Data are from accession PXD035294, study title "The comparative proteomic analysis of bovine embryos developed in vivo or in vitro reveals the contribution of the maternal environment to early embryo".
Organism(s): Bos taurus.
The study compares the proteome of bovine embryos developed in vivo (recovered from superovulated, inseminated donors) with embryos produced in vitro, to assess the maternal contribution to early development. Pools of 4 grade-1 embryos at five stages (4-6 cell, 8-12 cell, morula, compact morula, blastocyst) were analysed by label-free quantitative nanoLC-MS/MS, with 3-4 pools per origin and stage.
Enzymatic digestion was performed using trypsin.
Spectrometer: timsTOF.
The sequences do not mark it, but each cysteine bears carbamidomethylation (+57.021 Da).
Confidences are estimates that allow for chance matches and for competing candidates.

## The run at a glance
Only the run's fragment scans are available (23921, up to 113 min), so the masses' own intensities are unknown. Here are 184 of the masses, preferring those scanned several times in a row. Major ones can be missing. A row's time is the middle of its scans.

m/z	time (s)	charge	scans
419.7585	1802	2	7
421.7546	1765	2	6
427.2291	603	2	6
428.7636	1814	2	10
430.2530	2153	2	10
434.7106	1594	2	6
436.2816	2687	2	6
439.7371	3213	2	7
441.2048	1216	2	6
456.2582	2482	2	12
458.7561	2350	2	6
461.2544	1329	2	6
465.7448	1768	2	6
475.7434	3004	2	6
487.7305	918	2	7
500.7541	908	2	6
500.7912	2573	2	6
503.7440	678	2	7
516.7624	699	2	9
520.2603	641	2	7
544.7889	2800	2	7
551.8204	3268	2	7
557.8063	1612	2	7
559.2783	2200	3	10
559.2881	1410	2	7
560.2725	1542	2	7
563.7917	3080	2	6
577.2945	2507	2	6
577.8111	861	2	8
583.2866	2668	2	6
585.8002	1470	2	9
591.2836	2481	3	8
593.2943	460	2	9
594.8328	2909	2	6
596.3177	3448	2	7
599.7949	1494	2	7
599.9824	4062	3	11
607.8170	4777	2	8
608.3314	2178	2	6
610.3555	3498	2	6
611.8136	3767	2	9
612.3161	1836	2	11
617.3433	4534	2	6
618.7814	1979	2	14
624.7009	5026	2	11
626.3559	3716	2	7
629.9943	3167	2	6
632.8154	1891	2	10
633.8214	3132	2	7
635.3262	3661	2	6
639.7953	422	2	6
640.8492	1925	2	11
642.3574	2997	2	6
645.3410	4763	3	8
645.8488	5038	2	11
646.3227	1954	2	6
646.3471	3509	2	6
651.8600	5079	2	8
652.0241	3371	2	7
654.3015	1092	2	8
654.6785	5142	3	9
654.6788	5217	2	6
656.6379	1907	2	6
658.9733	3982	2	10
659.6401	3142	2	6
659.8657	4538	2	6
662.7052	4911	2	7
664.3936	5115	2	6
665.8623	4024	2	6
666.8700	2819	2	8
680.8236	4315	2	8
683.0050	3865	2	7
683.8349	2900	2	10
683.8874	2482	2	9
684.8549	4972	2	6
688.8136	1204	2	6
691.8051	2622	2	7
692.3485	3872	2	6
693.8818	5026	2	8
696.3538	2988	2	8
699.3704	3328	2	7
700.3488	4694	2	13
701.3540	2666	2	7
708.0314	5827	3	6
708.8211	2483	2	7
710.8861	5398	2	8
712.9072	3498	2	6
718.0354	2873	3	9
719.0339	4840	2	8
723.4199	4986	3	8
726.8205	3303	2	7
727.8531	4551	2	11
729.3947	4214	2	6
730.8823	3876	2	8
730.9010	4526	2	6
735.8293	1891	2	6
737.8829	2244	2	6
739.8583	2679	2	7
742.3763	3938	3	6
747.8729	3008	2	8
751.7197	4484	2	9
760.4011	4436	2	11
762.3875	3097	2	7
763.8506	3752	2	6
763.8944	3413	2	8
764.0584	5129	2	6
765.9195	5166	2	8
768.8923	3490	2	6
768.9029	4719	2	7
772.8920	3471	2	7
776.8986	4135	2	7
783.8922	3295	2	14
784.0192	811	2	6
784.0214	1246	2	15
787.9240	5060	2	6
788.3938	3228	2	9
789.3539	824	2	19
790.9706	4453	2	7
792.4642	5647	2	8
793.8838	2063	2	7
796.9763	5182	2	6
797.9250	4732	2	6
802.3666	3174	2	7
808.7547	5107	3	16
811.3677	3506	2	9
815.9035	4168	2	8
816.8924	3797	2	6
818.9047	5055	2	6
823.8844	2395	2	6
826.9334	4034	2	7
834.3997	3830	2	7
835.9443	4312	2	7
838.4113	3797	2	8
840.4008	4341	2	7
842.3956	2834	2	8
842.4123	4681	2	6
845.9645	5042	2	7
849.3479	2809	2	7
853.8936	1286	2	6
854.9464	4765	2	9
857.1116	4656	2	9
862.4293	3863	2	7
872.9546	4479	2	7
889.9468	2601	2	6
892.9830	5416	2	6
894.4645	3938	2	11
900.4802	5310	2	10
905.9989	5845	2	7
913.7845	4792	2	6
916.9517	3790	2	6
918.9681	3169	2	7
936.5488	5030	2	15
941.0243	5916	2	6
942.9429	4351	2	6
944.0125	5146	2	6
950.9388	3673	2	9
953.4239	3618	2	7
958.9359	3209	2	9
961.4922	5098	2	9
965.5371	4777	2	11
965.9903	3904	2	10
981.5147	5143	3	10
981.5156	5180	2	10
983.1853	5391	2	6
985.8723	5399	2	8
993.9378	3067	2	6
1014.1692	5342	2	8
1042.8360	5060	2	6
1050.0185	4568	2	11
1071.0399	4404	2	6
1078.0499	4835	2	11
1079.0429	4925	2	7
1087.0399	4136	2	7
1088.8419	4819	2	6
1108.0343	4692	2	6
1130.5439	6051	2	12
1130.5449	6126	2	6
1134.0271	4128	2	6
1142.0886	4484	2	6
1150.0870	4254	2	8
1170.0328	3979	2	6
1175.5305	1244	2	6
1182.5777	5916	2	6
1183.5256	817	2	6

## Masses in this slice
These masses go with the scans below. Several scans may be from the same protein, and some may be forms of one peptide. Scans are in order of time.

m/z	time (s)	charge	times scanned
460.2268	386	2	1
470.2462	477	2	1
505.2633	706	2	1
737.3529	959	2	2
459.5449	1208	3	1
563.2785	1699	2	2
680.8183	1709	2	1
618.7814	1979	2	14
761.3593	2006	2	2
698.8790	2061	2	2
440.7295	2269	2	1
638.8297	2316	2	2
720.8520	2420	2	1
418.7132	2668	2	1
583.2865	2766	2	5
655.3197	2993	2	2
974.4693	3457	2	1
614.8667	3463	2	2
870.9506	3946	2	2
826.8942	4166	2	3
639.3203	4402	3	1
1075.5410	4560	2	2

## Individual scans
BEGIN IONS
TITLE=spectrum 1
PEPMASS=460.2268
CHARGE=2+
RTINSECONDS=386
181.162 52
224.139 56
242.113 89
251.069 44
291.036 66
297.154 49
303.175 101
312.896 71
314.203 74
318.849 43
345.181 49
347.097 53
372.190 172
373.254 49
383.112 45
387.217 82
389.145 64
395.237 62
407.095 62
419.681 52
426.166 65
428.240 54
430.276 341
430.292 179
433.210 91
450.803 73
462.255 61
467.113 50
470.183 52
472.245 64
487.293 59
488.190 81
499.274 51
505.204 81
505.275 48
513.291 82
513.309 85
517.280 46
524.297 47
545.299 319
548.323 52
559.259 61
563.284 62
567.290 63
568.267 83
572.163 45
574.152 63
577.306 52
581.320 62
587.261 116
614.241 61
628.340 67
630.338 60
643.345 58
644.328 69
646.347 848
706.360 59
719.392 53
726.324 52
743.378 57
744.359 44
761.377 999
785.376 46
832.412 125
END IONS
What each peak is: 372.190 y7-H2O++, 373.254 y3, 430.276 y4, 545.299 y5, 628.340 y6-H2O, 646.347 y6, 761.377 y7, 832.412 y8
Best match: SADTDGVVR
Confidence in the match: near certain
Source protein: Zona pellucida sperm-binding protein 3 (ZP3, P48830)

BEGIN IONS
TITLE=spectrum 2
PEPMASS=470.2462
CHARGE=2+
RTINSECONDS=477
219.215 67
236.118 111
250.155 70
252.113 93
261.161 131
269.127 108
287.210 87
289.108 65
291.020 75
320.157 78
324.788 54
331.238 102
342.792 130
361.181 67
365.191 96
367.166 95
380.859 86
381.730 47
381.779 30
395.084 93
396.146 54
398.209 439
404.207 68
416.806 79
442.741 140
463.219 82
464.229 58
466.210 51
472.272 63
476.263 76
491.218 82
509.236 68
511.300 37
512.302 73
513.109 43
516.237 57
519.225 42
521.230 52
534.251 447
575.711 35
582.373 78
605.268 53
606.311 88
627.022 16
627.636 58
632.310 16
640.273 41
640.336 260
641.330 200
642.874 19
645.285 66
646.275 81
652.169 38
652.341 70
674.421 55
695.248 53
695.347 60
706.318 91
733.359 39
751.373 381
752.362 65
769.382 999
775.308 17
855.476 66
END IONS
What each peak is: 261.161 y3, 365.191 internal LHGG, 398.209 y4, 509.236 internal EELH, 511.300 y5, 640.336 y6, 751.373 y7-H2O, 752.362 y7-NH3, 769.382 y7
Best match: GLEELHGGK
Confidence in the match: near certain
Source protein: TSC complex subunit 1 (TSC1, A0AAA9SWW0)

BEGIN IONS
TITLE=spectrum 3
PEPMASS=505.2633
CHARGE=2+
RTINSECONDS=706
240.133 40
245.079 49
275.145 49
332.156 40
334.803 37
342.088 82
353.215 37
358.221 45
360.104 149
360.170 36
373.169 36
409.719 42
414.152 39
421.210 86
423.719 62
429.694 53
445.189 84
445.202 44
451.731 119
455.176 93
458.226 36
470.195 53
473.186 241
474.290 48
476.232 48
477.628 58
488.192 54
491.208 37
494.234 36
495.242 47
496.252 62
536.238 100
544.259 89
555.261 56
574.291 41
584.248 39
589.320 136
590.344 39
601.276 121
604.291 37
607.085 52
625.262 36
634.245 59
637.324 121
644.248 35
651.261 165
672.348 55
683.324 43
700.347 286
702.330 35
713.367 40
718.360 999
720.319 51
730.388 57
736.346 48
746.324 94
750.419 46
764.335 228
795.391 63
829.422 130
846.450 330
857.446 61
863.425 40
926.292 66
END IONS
What each peak is: 360.104 internal EDD, 373.169 internal KED, 421.210 b3, 473.186 internal EDDL, 474.290 y4, 496.252 parent-H2O++, 536.238 b4, 589.320 y5, 634.245 b5-NH3, 651.261 b5, 700.347 y6-H2O, 718.360 y6, 736.346 a6, 746.324 b6-H2O, 764.335 b6, 829.422 y7-NH3, 846.450 y7, 863.425 b7
Best match: YKEDDLVK
Confidence in the match: near certain
Source protein: Transmembrane protein 63B (TMEM63B, A0AAA9TDC3)

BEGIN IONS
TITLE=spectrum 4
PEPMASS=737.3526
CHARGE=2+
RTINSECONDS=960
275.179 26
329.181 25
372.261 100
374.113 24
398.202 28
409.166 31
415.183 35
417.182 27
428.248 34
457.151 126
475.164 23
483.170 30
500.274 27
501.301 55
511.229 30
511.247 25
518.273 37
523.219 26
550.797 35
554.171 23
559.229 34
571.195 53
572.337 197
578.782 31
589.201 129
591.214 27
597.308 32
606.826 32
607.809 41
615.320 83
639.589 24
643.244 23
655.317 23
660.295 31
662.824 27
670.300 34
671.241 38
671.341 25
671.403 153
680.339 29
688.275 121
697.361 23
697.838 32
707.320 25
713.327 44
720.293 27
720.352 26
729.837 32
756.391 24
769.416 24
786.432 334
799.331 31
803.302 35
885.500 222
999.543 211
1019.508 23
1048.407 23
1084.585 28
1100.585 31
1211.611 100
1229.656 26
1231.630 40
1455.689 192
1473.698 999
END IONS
What each peak is: 329.181 internal AEK, 372.261 y3, 374.113 b3, 415.183 internal DVAE, 428.248 internal VAEK, 457.151 b4-H2O, 475.164 b4, 500.274 y9++, 501.301 y4, 550.797 y10++, 571.195 b5-H2O, 572.337 y5, 589.201 b5, 615.320 y11++, 671.241 b6-NH3, 671.403 y6, 688.275 b6, 786.432 y7, 803.302 b7, 885.500 y8, 999.543 y9, 1100.585 y10, 1211.611 y11-H2O, 1473.698 parent
Best match: DEETNVDVAEKPK
Confidence in the match: near certain
Source protein: Monocarboxylate transporter 1 (SLC16A1, Q3MHW6)

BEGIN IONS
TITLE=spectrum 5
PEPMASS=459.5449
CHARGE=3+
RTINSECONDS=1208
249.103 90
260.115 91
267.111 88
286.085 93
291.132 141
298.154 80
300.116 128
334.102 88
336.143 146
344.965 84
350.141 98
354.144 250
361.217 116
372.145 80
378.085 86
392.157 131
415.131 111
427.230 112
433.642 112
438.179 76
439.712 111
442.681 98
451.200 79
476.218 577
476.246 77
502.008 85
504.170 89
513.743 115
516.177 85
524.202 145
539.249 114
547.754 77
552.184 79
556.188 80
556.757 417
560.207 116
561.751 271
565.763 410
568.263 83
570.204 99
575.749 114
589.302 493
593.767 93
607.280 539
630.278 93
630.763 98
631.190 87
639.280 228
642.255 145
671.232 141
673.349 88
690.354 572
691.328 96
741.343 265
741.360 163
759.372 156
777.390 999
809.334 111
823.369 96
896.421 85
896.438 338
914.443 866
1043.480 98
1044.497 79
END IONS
What each peak is: 451.200 b8++, 476.218 y3, 513.743 y8-NH3++, 556.757 y9-H2O++, 565.763 y9++, 589.302 y4, 607.280 y10-CH4SO++, 630.278 y10-H2O++, 630.763 y10-NH3++, 639.280 y10++, 690.354 y5, 759.372 y6-H2O, 777.390 y6, 896.438 y7-H2O, 914.443 y7, 1043.480 y8
Best match: VM[Oxidation]SEHSTLWDR
Confidence in the match: near certain
Source protein: NLR family pyrin domain containing 8 (NLRP8, E1BL33)

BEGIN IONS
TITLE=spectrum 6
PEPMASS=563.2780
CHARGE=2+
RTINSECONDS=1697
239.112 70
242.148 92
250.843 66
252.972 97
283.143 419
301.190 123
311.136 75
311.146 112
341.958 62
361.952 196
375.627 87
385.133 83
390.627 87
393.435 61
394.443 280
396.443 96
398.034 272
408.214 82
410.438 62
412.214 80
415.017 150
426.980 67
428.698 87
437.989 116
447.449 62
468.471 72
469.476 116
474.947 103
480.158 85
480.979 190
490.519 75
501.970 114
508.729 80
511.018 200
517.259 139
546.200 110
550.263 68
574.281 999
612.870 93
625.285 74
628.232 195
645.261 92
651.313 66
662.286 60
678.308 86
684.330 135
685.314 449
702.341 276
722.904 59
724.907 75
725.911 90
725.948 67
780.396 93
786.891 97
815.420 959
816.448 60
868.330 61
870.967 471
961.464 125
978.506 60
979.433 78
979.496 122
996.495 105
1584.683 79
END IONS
What each peak is: 242.148 internal IQ, 283.143 a2, 301.190 y3, 311.136 b2, 408.214 y8++, 412.214 y4-H2O, 517.259 y5, 574.281 y6, 684.330 y7-H2O, 685.314 y7-NH3, 702.341 y7, 815.420 y8, 961.464 y9-NH3, 979.433 b9
Best match: FYIQGSEPGK
Confidence in the match: near certain
Source protein: Mitochondrial import inner membrane translocase subunit Tim21 (TIMM21, Q3SZV6)

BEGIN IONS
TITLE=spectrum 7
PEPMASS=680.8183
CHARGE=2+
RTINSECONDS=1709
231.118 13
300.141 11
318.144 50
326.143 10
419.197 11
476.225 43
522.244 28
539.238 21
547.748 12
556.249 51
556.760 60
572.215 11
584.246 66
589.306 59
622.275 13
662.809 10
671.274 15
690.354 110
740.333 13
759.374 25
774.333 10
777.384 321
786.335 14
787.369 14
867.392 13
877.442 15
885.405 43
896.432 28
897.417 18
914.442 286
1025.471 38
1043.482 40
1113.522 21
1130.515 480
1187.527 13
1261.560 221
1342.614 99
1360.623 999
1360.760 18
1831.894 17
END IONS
Relative to scan 5, this peptide measures about 15.99 Da lighter. The peaks in common include scan 5's y3, y4, y5, y6, y7 and y8.
What each peak is: 231.118 b2, 318.144 b3, 326.143 internal HST, 476.225 y3, 522.244 y8++, 556.249 a5, 556.760 y9-H2O++, 584.246 b5, 589.306 y4, 622.275 y10-H2O++, 671.274 b6, 690.354 y5, 759.374 y6-H2O, 777.384 y6, 867.392 b8-H2O, 885.405 b8, 896.432 y7-H2O, 897.417 y7-NH3, 914.442 y7, 1025.471 y8-H2O, 1043.482 y8, 1130.515 y9, 1261.560 y10, 1360.623 parent
Best match: VMSEHSTLWDR
Confidence in the match: near certain
Source protein: NLR family pyrin domain containing 8 (NLRP8, E1BL33)

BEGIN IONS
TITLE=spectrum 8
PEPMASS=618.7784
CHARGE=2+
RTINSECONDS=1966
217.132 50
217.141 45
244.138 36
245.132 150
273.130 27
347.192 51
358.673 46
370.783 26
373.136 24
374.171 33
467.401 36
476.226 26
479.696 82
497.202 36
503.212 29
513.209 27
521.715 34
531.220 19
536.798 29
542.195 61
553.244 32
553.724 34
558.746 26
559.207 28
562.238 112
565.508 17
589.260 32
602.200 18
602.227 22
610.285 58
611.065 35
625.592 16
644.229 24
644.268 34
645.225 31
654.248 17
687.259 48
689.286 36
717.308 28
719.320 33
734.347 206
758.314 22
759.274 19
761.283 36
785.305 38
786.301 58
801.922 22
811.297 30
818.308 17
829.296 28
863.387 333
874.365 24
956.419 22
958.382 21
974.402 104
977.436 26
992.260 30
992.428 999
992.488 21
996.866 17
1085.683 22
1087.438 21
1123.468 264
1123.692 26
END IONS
What each peak is: 245.132 b2, 347.192 y3, 358.673 y6-H2O++, 373.136 internal EEN, 374.171 b3, 503.212 b4, 553.724 y9-NH3++, 562.238 y9++, 717.308 y6-NH3, 734.347 y6, 786.301 b6-NH3, 863.387 y7, 992.428 y8, 1123.468 y9
Best match: LMEENWSAEK
Confidence in the match: near certain
Source protein: Zona pellucida sperm-binding protein 3 (ZP3, P48830)

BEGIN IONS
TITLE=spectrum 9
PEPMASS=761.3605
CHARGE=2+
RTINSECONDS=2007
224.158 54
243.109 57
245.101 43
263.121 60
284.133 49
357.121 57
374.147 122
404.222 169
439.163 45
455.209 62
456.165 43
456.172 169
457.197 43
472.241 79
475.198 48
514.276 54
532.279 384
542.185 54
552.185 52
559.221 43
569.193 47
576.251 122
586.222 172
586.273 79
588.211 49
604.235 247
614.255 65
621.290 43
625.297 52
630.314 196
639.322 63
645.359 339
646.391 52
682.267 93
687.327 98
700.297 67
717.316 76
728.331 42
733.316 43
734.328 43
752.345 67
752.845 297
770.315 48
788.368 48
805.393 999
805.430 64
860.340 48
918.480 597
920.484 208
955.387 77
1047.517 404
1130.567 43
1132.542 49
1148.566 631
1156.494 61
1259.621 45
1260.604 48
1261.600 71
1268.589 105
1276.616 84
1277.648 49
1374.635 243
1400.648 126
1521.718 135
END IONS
What each peak is: 243.109 internal NQ, 357.121 b3-NH3, 374.147 b3, 404.222 y3, 475.198 b4, 514.276 y4-H2O, 532.279 y4, 586.222 b5-H2O, 604.235 b5, 645.359 y5, 687.327 y11-NH3++, 700.297 b6-NH3, 717.316 b6, 752.345 parent-H2O++, 752.845 parent-NH3++, 788.368 y6-NH3, 805.393 y6, 918.480 y7, 1047.517 y8, 1130.567 y9-H2O, 1148.566 y9, 1276.616 y10
Best match: MNQTELCLQTQR
Confidence in the match: near certain
Source protein: NLR family pyrin domain containing 8 (NLRP8, E1BL33)

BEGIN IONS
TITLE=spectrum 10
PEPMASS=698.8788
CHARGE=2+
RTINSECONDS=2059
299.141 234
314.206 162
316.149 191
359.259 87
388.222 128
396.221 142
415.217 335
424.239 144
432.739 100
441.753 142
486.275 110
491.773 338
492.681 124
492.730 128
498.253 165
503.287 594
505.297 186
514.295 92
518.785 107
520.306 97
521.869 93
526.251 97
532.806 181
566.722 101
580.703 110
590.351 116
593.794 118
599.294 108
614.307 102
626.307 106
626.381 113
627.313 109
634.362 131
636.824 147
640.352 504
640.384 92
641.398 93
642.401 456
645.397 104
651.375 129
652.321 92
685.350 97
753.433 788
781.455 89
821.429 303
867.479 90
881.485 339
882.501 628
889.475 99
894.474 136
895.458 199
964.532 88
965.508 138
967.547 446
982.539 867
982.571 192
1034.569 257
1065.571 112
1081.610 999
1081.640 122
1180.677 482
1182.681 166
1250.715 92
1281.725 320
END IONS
What each peak is: 316.149 b3, 415.217 b4, 432.739 y7-NH3++, 491.773 y8++, 498.253 b5-H2O, 503.287 y4, 626.307 b6-H2O, 640.352 y5, 753.433 y6, 881.485 y7, 894.474 b8, 964.532 y8-H2O, 965.508 y8-NH3, 982.539 y8, 1081.610 y9, 1180.677 y10, 1281.725 y11
Best match: DTVVTQLHSQIR
Confidence in the match: near certain
Source protein: TSC complex subunit 1 (TSC1, A0AAA9SWW0)

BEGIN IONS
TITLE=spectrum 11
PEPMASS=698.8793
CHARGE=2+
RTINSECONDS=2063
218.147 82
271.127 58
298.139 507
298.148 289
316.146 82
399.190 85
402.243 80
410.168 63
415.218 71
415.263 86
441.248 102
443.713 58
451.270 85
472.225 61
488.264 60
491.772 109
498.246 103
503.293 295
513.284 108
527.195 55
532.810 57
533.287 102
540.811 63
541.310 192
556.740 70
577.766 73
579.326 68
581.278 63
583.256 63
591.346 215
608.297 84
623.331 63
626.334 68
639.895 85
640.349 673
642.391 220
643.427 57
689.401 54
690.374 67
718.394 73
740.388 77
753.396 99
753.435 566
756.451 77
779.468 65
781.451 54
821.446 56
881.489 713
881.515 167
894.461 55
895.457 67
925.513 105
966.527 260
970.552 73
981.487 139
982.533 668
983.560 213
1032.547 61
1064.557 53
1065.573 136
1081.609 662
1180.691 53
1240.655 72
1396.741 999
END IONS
Same precursor as scan 10 and at about the same time. The peaks in common include scan 10's y4, y5, y6, y7, y8, y8++, y9 and y10.
What each peak is: 298.139 b3-H2O, 316.146 b3, 415.218 b4, 441.248 y7++, 491.772 y8++, 498.246 b5-H2O, 503.293 y4, 541.310 y9++, 623.331 y5-NH3, 640.349 y5, 690.374 parent-NH3++, 740.388 b7-NH3, 753.435 y6, 881.489 y7, 894.461 b8, 981.487 b9, 982.533 y8, 1081.609 y9, 1180.691 y10, 1396.741 parent
Best match: DTVVTQLHSQIR
Confidence in the match: near certain
Source protein: TSC complex subunit 1 (TSC1, A0AAA9SWW0)

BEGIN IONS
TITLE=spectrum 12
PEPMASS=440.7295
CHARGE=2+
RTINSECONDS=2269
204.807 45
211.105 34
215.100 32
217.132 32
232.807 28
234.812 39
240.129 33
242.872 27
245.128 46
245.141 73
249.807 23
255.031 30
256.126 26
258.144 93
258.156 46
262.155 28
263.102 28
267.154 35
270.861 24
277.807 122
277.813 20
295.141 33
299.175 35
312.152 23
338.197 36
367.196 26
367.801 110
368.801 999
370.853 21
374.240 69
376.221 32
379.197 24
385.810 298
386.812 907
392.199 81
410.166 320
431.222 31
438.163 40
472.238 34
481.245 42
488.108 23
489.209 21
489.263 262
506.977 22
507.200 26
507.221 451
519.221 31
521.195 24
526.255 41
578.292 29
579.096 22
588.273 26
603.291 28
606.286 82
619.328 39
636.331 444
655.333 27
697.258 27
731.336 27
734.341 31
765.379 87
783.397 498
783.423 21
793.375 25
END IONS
What each peak is: 217.132 a2, 245.128 b2, 245.141 y4++, 258.144 y2-NH3, 374.240 y3, 392.199 b3, 410.166 internal FFD, 472.238 y4-NH3, 489.209 b4-H2O, 489.263 y4, 507.221 b4, 578.292 a5, 588.273 b5-H2O, 606.286 b5, 636.331 y5, 734.341 b6, 765.379 y6-H2O, 783.397 y6
Best match: PFFDVQK
Confidence in the match: near certain
Source protein: NADH dehydrogenase [ubiquinone] iron-sulfur protein 5 (NDUFS5, Q02379)

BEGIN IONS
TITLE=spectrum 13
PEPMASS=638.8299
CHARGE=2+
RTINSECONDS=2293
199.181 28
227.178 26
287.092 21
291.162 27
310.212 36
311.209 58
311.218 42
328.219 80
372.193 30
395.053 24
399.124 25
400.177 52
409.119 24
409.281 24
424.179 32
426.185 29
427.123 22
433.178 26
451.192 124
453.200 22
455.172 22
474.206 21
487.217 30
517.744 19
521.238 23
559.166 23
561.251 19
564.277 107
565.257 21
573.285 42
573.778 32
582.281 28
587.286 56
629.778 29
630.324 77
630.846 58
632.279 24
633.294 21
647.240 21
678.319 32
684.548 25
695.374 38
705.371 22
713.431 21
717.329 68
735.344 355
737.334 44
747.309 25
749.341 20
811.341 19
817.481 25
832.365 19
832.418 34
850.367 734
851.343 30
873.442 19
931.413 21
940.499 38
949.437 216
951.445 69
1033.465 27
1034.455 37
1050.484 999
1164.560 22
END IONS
What each peak is: 199.181 a2, 227.178 b2, 291.162 y3, 310.212 b3-H2O, 328.219 b3, 400.177 internal DGNI, 409.281 b4-H2O, 433.178 y4-H2O, 451.192 y4, 564.277 y5, 573.285 y11-H2O++, 573.778 y11-NH3++, 582.281 y11++, 630.324 parent-NH3++, 678.319 y6, 695.374 b7-H2O, 717.329 y7-H2O, 735.344 y7, 832.365 y8-H2O, 850.367 y8, 931.413 y9-H2O, 949.437 y9, 1033.465 y10-NH3, 1050.484 y10
Best match: LITVDGNICSGK
Confidence in the match: near certain
Source protein: NADH dehydrogenase [ubiquinone] 1 alpha subcomplex subunit 10, mitochondrial (NDUFA10, P34942)

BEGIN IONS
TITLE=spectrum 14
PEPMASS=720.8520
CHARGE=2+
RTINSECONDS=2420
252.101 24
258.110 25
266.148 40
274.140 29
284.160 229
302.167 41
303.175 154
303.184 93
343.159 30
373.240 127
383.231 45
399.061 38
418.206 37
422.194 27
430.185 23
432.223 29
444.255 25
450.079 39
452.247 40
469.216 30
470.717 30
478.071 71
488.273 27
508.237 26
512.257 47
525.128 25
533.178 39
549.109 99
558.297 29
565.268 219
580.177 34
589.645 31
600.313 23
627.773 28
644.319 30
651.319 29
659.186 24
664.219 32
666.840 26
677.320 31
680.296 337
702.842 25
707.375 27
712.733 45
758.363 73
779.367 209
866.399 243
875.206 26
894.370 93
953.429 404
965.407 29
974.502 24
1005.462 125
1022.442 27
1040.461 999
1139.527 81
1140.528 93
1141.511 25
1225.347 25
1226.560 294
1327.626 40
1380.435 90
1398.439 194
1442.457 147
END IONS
What each peak is: 274.140 internal SVS, 284.160 b3-H2O, 302.167 b3, 303.175 y2, 383.231 b4-H2O, 418.206 y3, 488.273 b5, 565.268 y4, 644.319 b7-H2O, 680.296 y5, 779.367 y6, 866.399 y7, 953.429 y8, 1022.442 y9-H2O, 1040.461 y9, 1139.527 y10, 1140.528 y10 13C, 1226.560 y11, 1327.626 y12
Best match: LTSVSSSVDFDQR
Confidence in the match: near certain
Source protein: Transmembrane protein 63B (TMEM63B, A0AAA9TDC3)

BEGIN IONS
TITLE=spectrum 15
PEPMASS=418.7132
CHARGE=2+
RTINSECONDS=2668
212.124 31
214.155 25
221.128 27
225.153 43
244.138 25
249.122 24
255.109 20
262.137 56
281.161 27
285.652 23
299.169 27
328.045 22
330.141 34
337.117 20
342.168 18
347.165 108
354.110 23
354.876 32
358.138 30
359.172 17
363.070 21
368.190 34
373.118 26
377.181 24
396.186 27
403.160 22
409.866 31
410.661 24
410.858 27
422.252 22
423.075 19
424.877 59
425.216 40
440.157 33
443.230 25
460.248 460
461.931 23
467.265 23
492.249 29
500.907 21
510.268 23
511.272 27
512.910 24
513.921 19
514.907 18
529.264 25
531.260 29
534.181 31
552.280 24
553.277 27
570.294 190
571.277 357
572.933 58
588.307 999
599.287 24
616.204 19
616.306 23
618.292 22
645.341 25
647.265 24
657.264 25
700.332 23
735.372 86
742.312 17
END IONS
What each peak is: 221.128 a2, 249.122 b2, 285.652 y5-H2O++, 299.169 internal QLG, 330.141 y3-NH3, 347.165 y3, 359.172 b3-H2O, 368.190 y6++, 377.181 b3, 460.248 y4, 570.294 y5-H2O, 571.277 y5-NH3, 588.307 y5, 735.372 y6
Best match: TFQLGDR
Confidence in the match: very likely
Source protein: Zona pellucida sperm-binding protein 3 (ZP3, P48830)

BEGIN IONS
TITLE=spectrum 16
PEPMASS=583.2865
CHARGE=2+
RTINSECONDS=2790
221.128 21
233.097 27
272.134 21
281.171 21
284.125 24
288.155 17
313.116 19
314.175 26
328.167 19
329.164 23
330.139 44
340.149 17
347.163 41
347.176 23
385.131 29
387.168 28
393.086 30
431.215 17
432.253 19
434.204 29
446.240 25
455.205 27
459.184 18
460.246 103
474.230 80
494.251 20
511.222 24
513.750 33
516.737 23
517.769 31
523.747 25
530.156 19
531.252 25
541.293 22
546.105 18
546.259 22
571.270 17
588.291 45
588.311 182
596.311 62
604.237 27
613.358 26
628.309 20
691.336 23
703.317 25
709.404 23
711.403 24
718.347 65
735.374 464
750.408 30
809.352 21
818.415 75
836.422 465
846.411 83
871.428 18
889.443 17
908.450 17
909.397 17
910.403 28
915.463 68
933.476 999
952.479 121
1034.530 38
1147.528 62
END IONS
Compared with scan 15, the neutral mass is about 329.15 Da heavier. Recurring here: scan 15's y3, y4, y5 and y6.
What each peak is: 233.097 b2, 272.134 y2-H2O, 330.139 y3-NH3, 347.163 y3, 446.240 internal FQLG, 460.246 y4, 474.230 internal PTFQ, 517.769 y9++, 588.311 y5, 718.347 y6-NH3, 735.374 y6, 818.415 y7-H2O, 836.422 y7, 915.463 y8-H2O, 933.476 y8, 1034.530 y9
Best match: MTPTFQLGDR
Confidence in the match: near certain
Source protein: Zona pellucida sperm-binding protein 3 (ZP3, P48830)

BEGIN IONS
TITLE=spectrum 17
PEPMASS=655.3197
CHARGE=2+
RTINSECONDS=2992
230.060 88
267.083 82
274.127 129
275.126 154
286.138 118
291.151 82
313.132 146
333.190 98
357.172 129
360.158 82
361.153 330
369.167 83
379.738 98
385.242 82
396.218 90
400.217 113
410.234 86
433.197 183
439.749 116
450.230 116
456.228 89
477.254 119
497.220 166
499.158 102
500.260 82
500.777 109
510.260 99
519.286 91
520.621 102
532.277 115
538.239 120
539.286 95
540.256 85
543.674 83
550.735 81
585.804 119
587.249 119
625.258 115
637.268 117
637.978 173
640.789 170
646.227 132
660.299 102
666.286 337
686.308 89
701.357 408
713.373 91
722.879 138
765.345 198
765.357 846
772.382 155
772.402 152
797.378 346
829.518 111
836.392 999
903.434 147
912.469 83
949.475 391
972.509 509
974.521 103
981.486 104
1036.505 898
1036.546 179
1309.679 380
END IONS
What each peak is: 286.138 internal VEG, 333.190 y2, 357.172 internal AVEG, 361.153 b3, 456.228 b4-H2O, 666.286 y5, 701.357 y6-CH4SO, 765.357 y6, 836.392 y7, 949.475 y8, 972.509 y9-CH4SO, 1036.505 y9
Best match: LCSLAVEGM[Oxidation]WK
Confidence in the match: near certain
Source protein: NLR family pyrin domain containing 8 (NLRP8, E1BL33)

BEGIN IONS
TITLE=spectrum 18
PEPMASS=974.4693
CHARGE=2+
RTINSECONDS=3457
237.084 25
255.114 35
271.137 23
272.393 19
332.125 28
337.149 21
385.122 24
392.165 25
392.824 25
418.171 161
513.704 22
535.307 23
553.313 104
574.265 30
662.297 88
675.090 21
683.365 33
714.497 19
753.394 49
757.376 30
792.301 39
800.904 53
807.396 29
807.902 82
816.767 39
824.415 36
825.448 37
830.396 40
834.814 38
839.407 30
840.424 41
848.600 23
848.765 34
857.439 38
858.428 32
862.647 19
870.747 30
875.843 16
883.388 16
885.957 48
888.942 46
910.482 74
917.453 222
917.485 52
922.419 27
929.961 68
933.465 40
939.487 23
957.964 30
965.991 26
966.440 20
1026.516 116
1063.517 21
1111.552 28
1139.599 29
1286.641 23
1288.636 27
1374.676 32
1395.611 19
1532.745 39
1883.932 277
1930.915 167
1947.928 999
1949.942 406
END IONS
What each peak is: 271.137 b3, 418.171 b4, 535.307 y4-H2O, 553.313 y4, 662.297 b6, 753.394 y6, 757.376 y13-NH3++, 792.301 b7-NH3, 807.396 y14-CH4SO++, 830.396 y14-H2O++, 839.407 y14++, 840.424 y7, 888.942 y15++, 917.453 y16++, 922.419 b8, 939.487 y8, 1026.516 y9, 1139.599 y10, 1286.641 y11, 1395.611 b13, 1947.928 parent
Best match: NGVM[Oxidation]PFM[Oxidation]LSVSAEHLQR
Confidence in the match: near certain
Source protein: NLR family pyrin domain containing 8 (NLRP8, E1BL33)

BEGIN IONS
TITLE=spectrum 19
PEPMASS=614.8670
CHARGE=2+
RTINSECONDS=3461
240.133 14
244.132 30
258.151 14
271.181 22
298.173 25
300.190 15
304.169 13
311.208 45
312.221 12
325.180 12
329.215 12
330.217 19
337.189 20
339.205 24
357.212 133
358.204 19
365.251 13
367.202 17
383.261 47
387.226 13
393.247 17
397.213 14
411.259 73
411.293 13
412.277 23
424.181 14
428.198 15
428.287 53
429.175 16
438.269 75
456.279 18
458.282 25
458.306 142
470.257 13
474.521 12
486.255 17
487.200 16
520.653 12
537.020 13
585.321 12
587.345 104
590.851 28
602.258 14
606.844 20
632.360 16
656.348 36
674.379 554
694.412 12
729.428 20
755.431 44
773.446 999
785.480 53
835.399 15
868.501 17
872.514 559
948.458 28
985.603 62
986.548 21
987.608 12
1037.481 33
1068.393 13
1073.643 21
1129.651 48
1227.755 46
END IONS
What each peak is: 300.190 internal SLV, 329.215 a4, 357.212 b4, 387.226 y7++, 428.287 a5, 438.269 b5-H2O, 456.279 b5, 458.306 y4, 587.345 y5, 674.379 y6, 755.431 y7-H2O, 773.446 y7, 872.514 y8, 985.603 y9, 1129.651 y11
Best match: VGSLVVSEGIIR
Confidence in the match: near certain
Source protein: NLR family pyrin domain containing 8 (NLRP8, E1BL33)

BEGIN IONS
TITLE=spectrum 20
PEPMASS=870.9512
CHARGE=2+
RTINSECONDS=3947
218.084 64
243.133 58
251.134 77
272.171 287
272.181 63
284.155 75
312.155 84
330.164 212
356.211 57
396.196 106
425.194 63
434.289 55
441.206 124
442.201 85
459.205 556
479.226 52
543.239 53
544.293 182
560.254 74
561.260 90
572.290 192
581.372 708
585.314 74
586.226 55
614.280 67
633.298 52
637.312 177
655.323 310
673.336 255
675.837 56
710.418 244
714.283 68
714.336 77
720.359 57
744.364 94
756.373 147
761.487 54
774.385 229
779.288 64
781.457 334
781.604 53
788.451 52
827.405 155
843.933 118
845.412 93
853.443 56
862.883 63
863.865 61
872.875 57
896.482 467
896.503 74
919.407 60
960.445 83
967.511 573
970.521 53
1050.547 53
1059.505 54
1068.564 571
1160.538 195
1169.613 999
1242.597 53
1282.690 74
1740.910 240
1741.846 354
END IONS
What each peak is: 243.133 b2, 272.171 y2, 312.155 b3-H2O, 330.164 b3, 459.205 b4, 544.293 a5, 572.290 b5, 581.372 y5, 585.314 y11++, 655.323 b6-H2O, 673.336 b6, 710.418 y6, 756.373 b7-H2O, 774.385 b7, 781.457 y7, 827.405 b8-H2O, 845.412 b8, 896.482 y8, 960.445 b9, 967.511 y9, 1050.547 y10-H2O, 1068.564 y10, 1160.538 b11, 1169.613 y11, 1282.690 y12
Best match: ELSEITTADAEPLVPR
Confidence in the match: near certain
Source protein: TSC complex subunit 1 (TSC1, A0AAA9SWW0)

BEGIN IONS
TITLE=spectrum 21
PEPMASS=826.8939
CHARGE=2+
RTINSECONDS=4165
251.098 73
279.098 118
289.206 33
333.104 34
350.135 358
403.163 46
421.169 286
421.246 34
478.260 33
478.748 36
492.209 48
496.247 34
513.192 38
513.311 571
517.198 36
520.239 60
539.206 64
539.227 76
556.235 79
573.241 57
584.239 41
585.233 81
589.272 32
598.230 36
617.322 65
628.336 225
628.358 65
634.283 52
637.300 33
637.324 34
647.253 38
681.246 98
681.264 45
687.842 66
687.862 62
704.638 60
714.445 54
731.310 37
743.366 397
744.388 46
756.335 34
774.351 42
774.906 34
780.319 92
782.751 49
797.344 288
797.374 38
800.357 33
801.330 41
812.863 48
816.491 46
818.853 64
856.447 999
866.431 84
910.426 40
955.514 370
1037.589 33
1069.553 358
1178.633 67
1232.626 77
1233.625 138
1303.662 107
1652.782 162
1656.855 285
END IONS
What each peak is: 251.098 a2, 279.098 b2, 350.135 b3, 403.163 b4-H2O, 421.169 b4, 478.260 y8++, 513.311 y4, 556.235 a5, 584.239 b5, 628.336 y5, 681.246 b6-NH3, 687.862 y12++, 743.366 y6, 780.319 b7-NH3, 797.344 b7, 856.447 y7, 910.426 b8, 955.514 y8, 1069.553 y9, 1232.626 y10, 1303.662 y11, 1652.782 parent
Best match: DYAAYNVLDDPQLR
Confidence in the match: near certain
Source protein: Glutaredoxin-related protein 5, mitochondrial (GLRX5, A6QLZ6)

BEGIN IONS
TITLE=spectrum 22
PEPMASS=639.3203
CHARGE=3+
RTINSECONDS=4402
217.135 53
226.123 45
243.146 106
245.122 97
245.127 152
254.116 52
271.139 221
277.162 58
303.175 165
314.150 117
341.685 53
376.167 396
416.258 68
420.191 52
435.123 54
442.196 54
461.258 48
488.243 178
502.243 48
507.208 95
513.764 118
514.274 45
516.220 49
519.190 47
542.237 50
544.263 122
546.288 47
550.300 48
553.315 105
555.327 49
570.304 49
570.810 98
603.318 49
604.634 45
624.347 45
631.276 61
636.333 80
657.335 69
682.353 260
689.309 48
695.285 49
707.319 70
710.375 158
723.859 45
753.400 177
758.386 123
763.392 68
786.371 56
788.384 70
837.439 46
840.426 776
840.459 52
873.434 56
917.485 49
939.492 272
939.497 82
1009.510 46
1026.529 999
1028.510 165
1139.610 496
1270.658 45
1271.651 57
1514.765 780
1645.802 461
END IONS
Relative to scan 18, the neutral mass is about 31.98 Da lighter. Shared peaks include scan 18's b3, y4, y6, y7, y8, y9 and y10.
What each peak is: 243.146 a3, 245.127 internal PF, 254.116 b3-NH3, 271.139 b3, 277.162 y4++, 303.175 y2, 341.685 y5++, 376.167 internal MPF, 416.258 y3, 507.208 internal MPFM, 513.764 y9++, 553.315 y4, 570.304 y10++, 682.353 y5, 753.400 y6, 840.426 y7, 939.497 y8, 1009.510 y9-NH3, 1026.529 y9, 1139.610 y10, 1270.658 y11, 1271.651 y11 13C, 1514.765 y13, 1645.802 y14
Best match: NGVMPFMLSVSAEHLQR
Confidence in the match: near certain
Source protein: NLR family pyrin domain containing 8 (NLRP8, E1BL33)

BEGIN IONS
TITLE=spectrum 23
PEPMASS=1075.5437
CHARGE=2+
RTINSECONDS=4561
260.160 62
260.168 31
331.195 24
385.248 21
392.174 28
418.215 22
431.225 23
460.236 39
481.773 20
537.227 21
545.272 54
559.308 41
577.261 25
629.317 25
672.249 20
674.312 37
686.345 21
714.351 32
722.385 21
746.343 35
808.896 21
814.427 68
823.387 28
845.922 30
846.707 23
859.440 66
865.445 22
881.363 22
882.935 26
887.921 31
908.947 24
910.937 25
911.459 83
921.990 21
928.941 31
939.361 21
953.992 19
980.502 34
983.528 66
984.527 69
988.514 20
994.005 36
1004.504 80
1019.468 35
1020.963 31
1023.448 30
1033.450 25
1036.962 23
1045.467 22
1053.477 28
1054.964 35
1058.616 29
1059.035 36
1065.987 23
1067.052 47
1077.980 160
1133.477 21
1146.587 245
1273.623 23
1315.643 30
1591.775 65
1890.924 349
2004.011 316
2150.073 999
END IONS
What each peak is: 260.160 y2, 331.195 y3, 431.225 internal GLYP, 460.236 y4, 545.272 internal PANYV, 559.308 y5, 674.312 internal PANYVE, 714.351 b7, 845.922 b16++, 983.528 b10, 984.527 b10 13C, 994.005 b19-NH3++, 1004.504 y9, 1146.587 b11, 1591.775 b15, 1890.924 b18, 2004.011 b19, 2150.073 parent
Best match: GRLDSGQVGLYPANYVEAIQ
Confidence in the match: very likely
Source protein: Protein kinase C and casein kinase substrate in neurons 2 (PACSIN2, Q1RMR9)

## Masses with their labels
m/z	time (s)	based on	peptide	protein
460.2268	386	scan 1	SADTDGVVR	ZP3
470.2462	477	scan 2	GLEELHGGK	TSC1
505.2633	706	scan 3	YKEDDLVK	TMEM63B
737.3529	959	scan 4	DEETNVDVAEKPK	SLC16A1
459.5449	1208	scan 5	VM[Oxidation]SEHSTLWDR	NLRP8
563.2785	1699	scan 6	FYIQGSEPGK	TIMM21
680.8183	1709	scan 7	VMSEHSTLWDR	NLRP8
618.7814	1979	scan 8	LMEENWSAEK	ZP3
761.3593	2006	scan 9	MNQTELCLQTQR	NLRP8
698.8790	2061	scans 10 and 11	DTVVTQLHSQIR	TSC1
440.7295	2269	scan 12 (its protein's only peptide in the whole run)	PFFDVQK	NDUFS5 (rests on one peptide)
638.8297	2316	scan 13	LITVDGNICSGK	NDUFA10
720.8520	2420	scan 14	LTSVSSSVDFDQR	TMEM63B
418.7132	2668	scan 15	TFQLGDR	ZP3
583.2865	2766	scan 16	MTPTFQLGDR	ZP3
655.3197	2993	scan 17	LCSLAVEGM[Oxidation]WK	NLRP8
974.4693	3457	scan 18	NGVM[Oxidation]PFM[Oxidation]LSVSAEHLQR	NLRP8
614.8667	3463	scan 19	VGSLVVSEGIIR	NLRP8
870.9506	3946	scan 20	ELSEITTADAEPLVPR	TSC1
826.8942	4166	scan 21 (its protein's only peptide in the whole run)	DYAAYNVLDDPQLR	GLRX5 (rests on one peptide)
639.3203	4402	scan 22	NGVMPFMLSVSAEHLQR	NLRP8
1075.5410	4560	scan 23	GRLDSGQVGLYPANYVEAIQ	PACSIN2

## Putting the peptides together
- Scans 1, 8, 15 and 16: 4 peptides of Zona pellucida sperm-binding protein 3 (ZP3, P48830). These scans cover residues 82-90 and 175-194 of its 421 residues.
- Scans 2, 10, 11 and 20: 3 peptides of TSC complex subunit 1 (TSC1, A0AAA9SWW0). These scans cover residues 440-448, 482-497 and 766-777 of its 1160 residues.
- Scans 3 and 14: 2 peptides of Transmembrane protein 63B (TMEM63B, A0AAA9TDC3). These scans cover residues 96-108 and 219-226 of its 852 residues.
- Scans 5, 7, 9, 17, 18, 19 and 22: 5 peptides of NLR family pyrin domain containing 8 (NLRP8, E1BL33). These scans cover residues 40-56, 110-121, 159-169, 456-466 and 744-755 of its 1061 residues.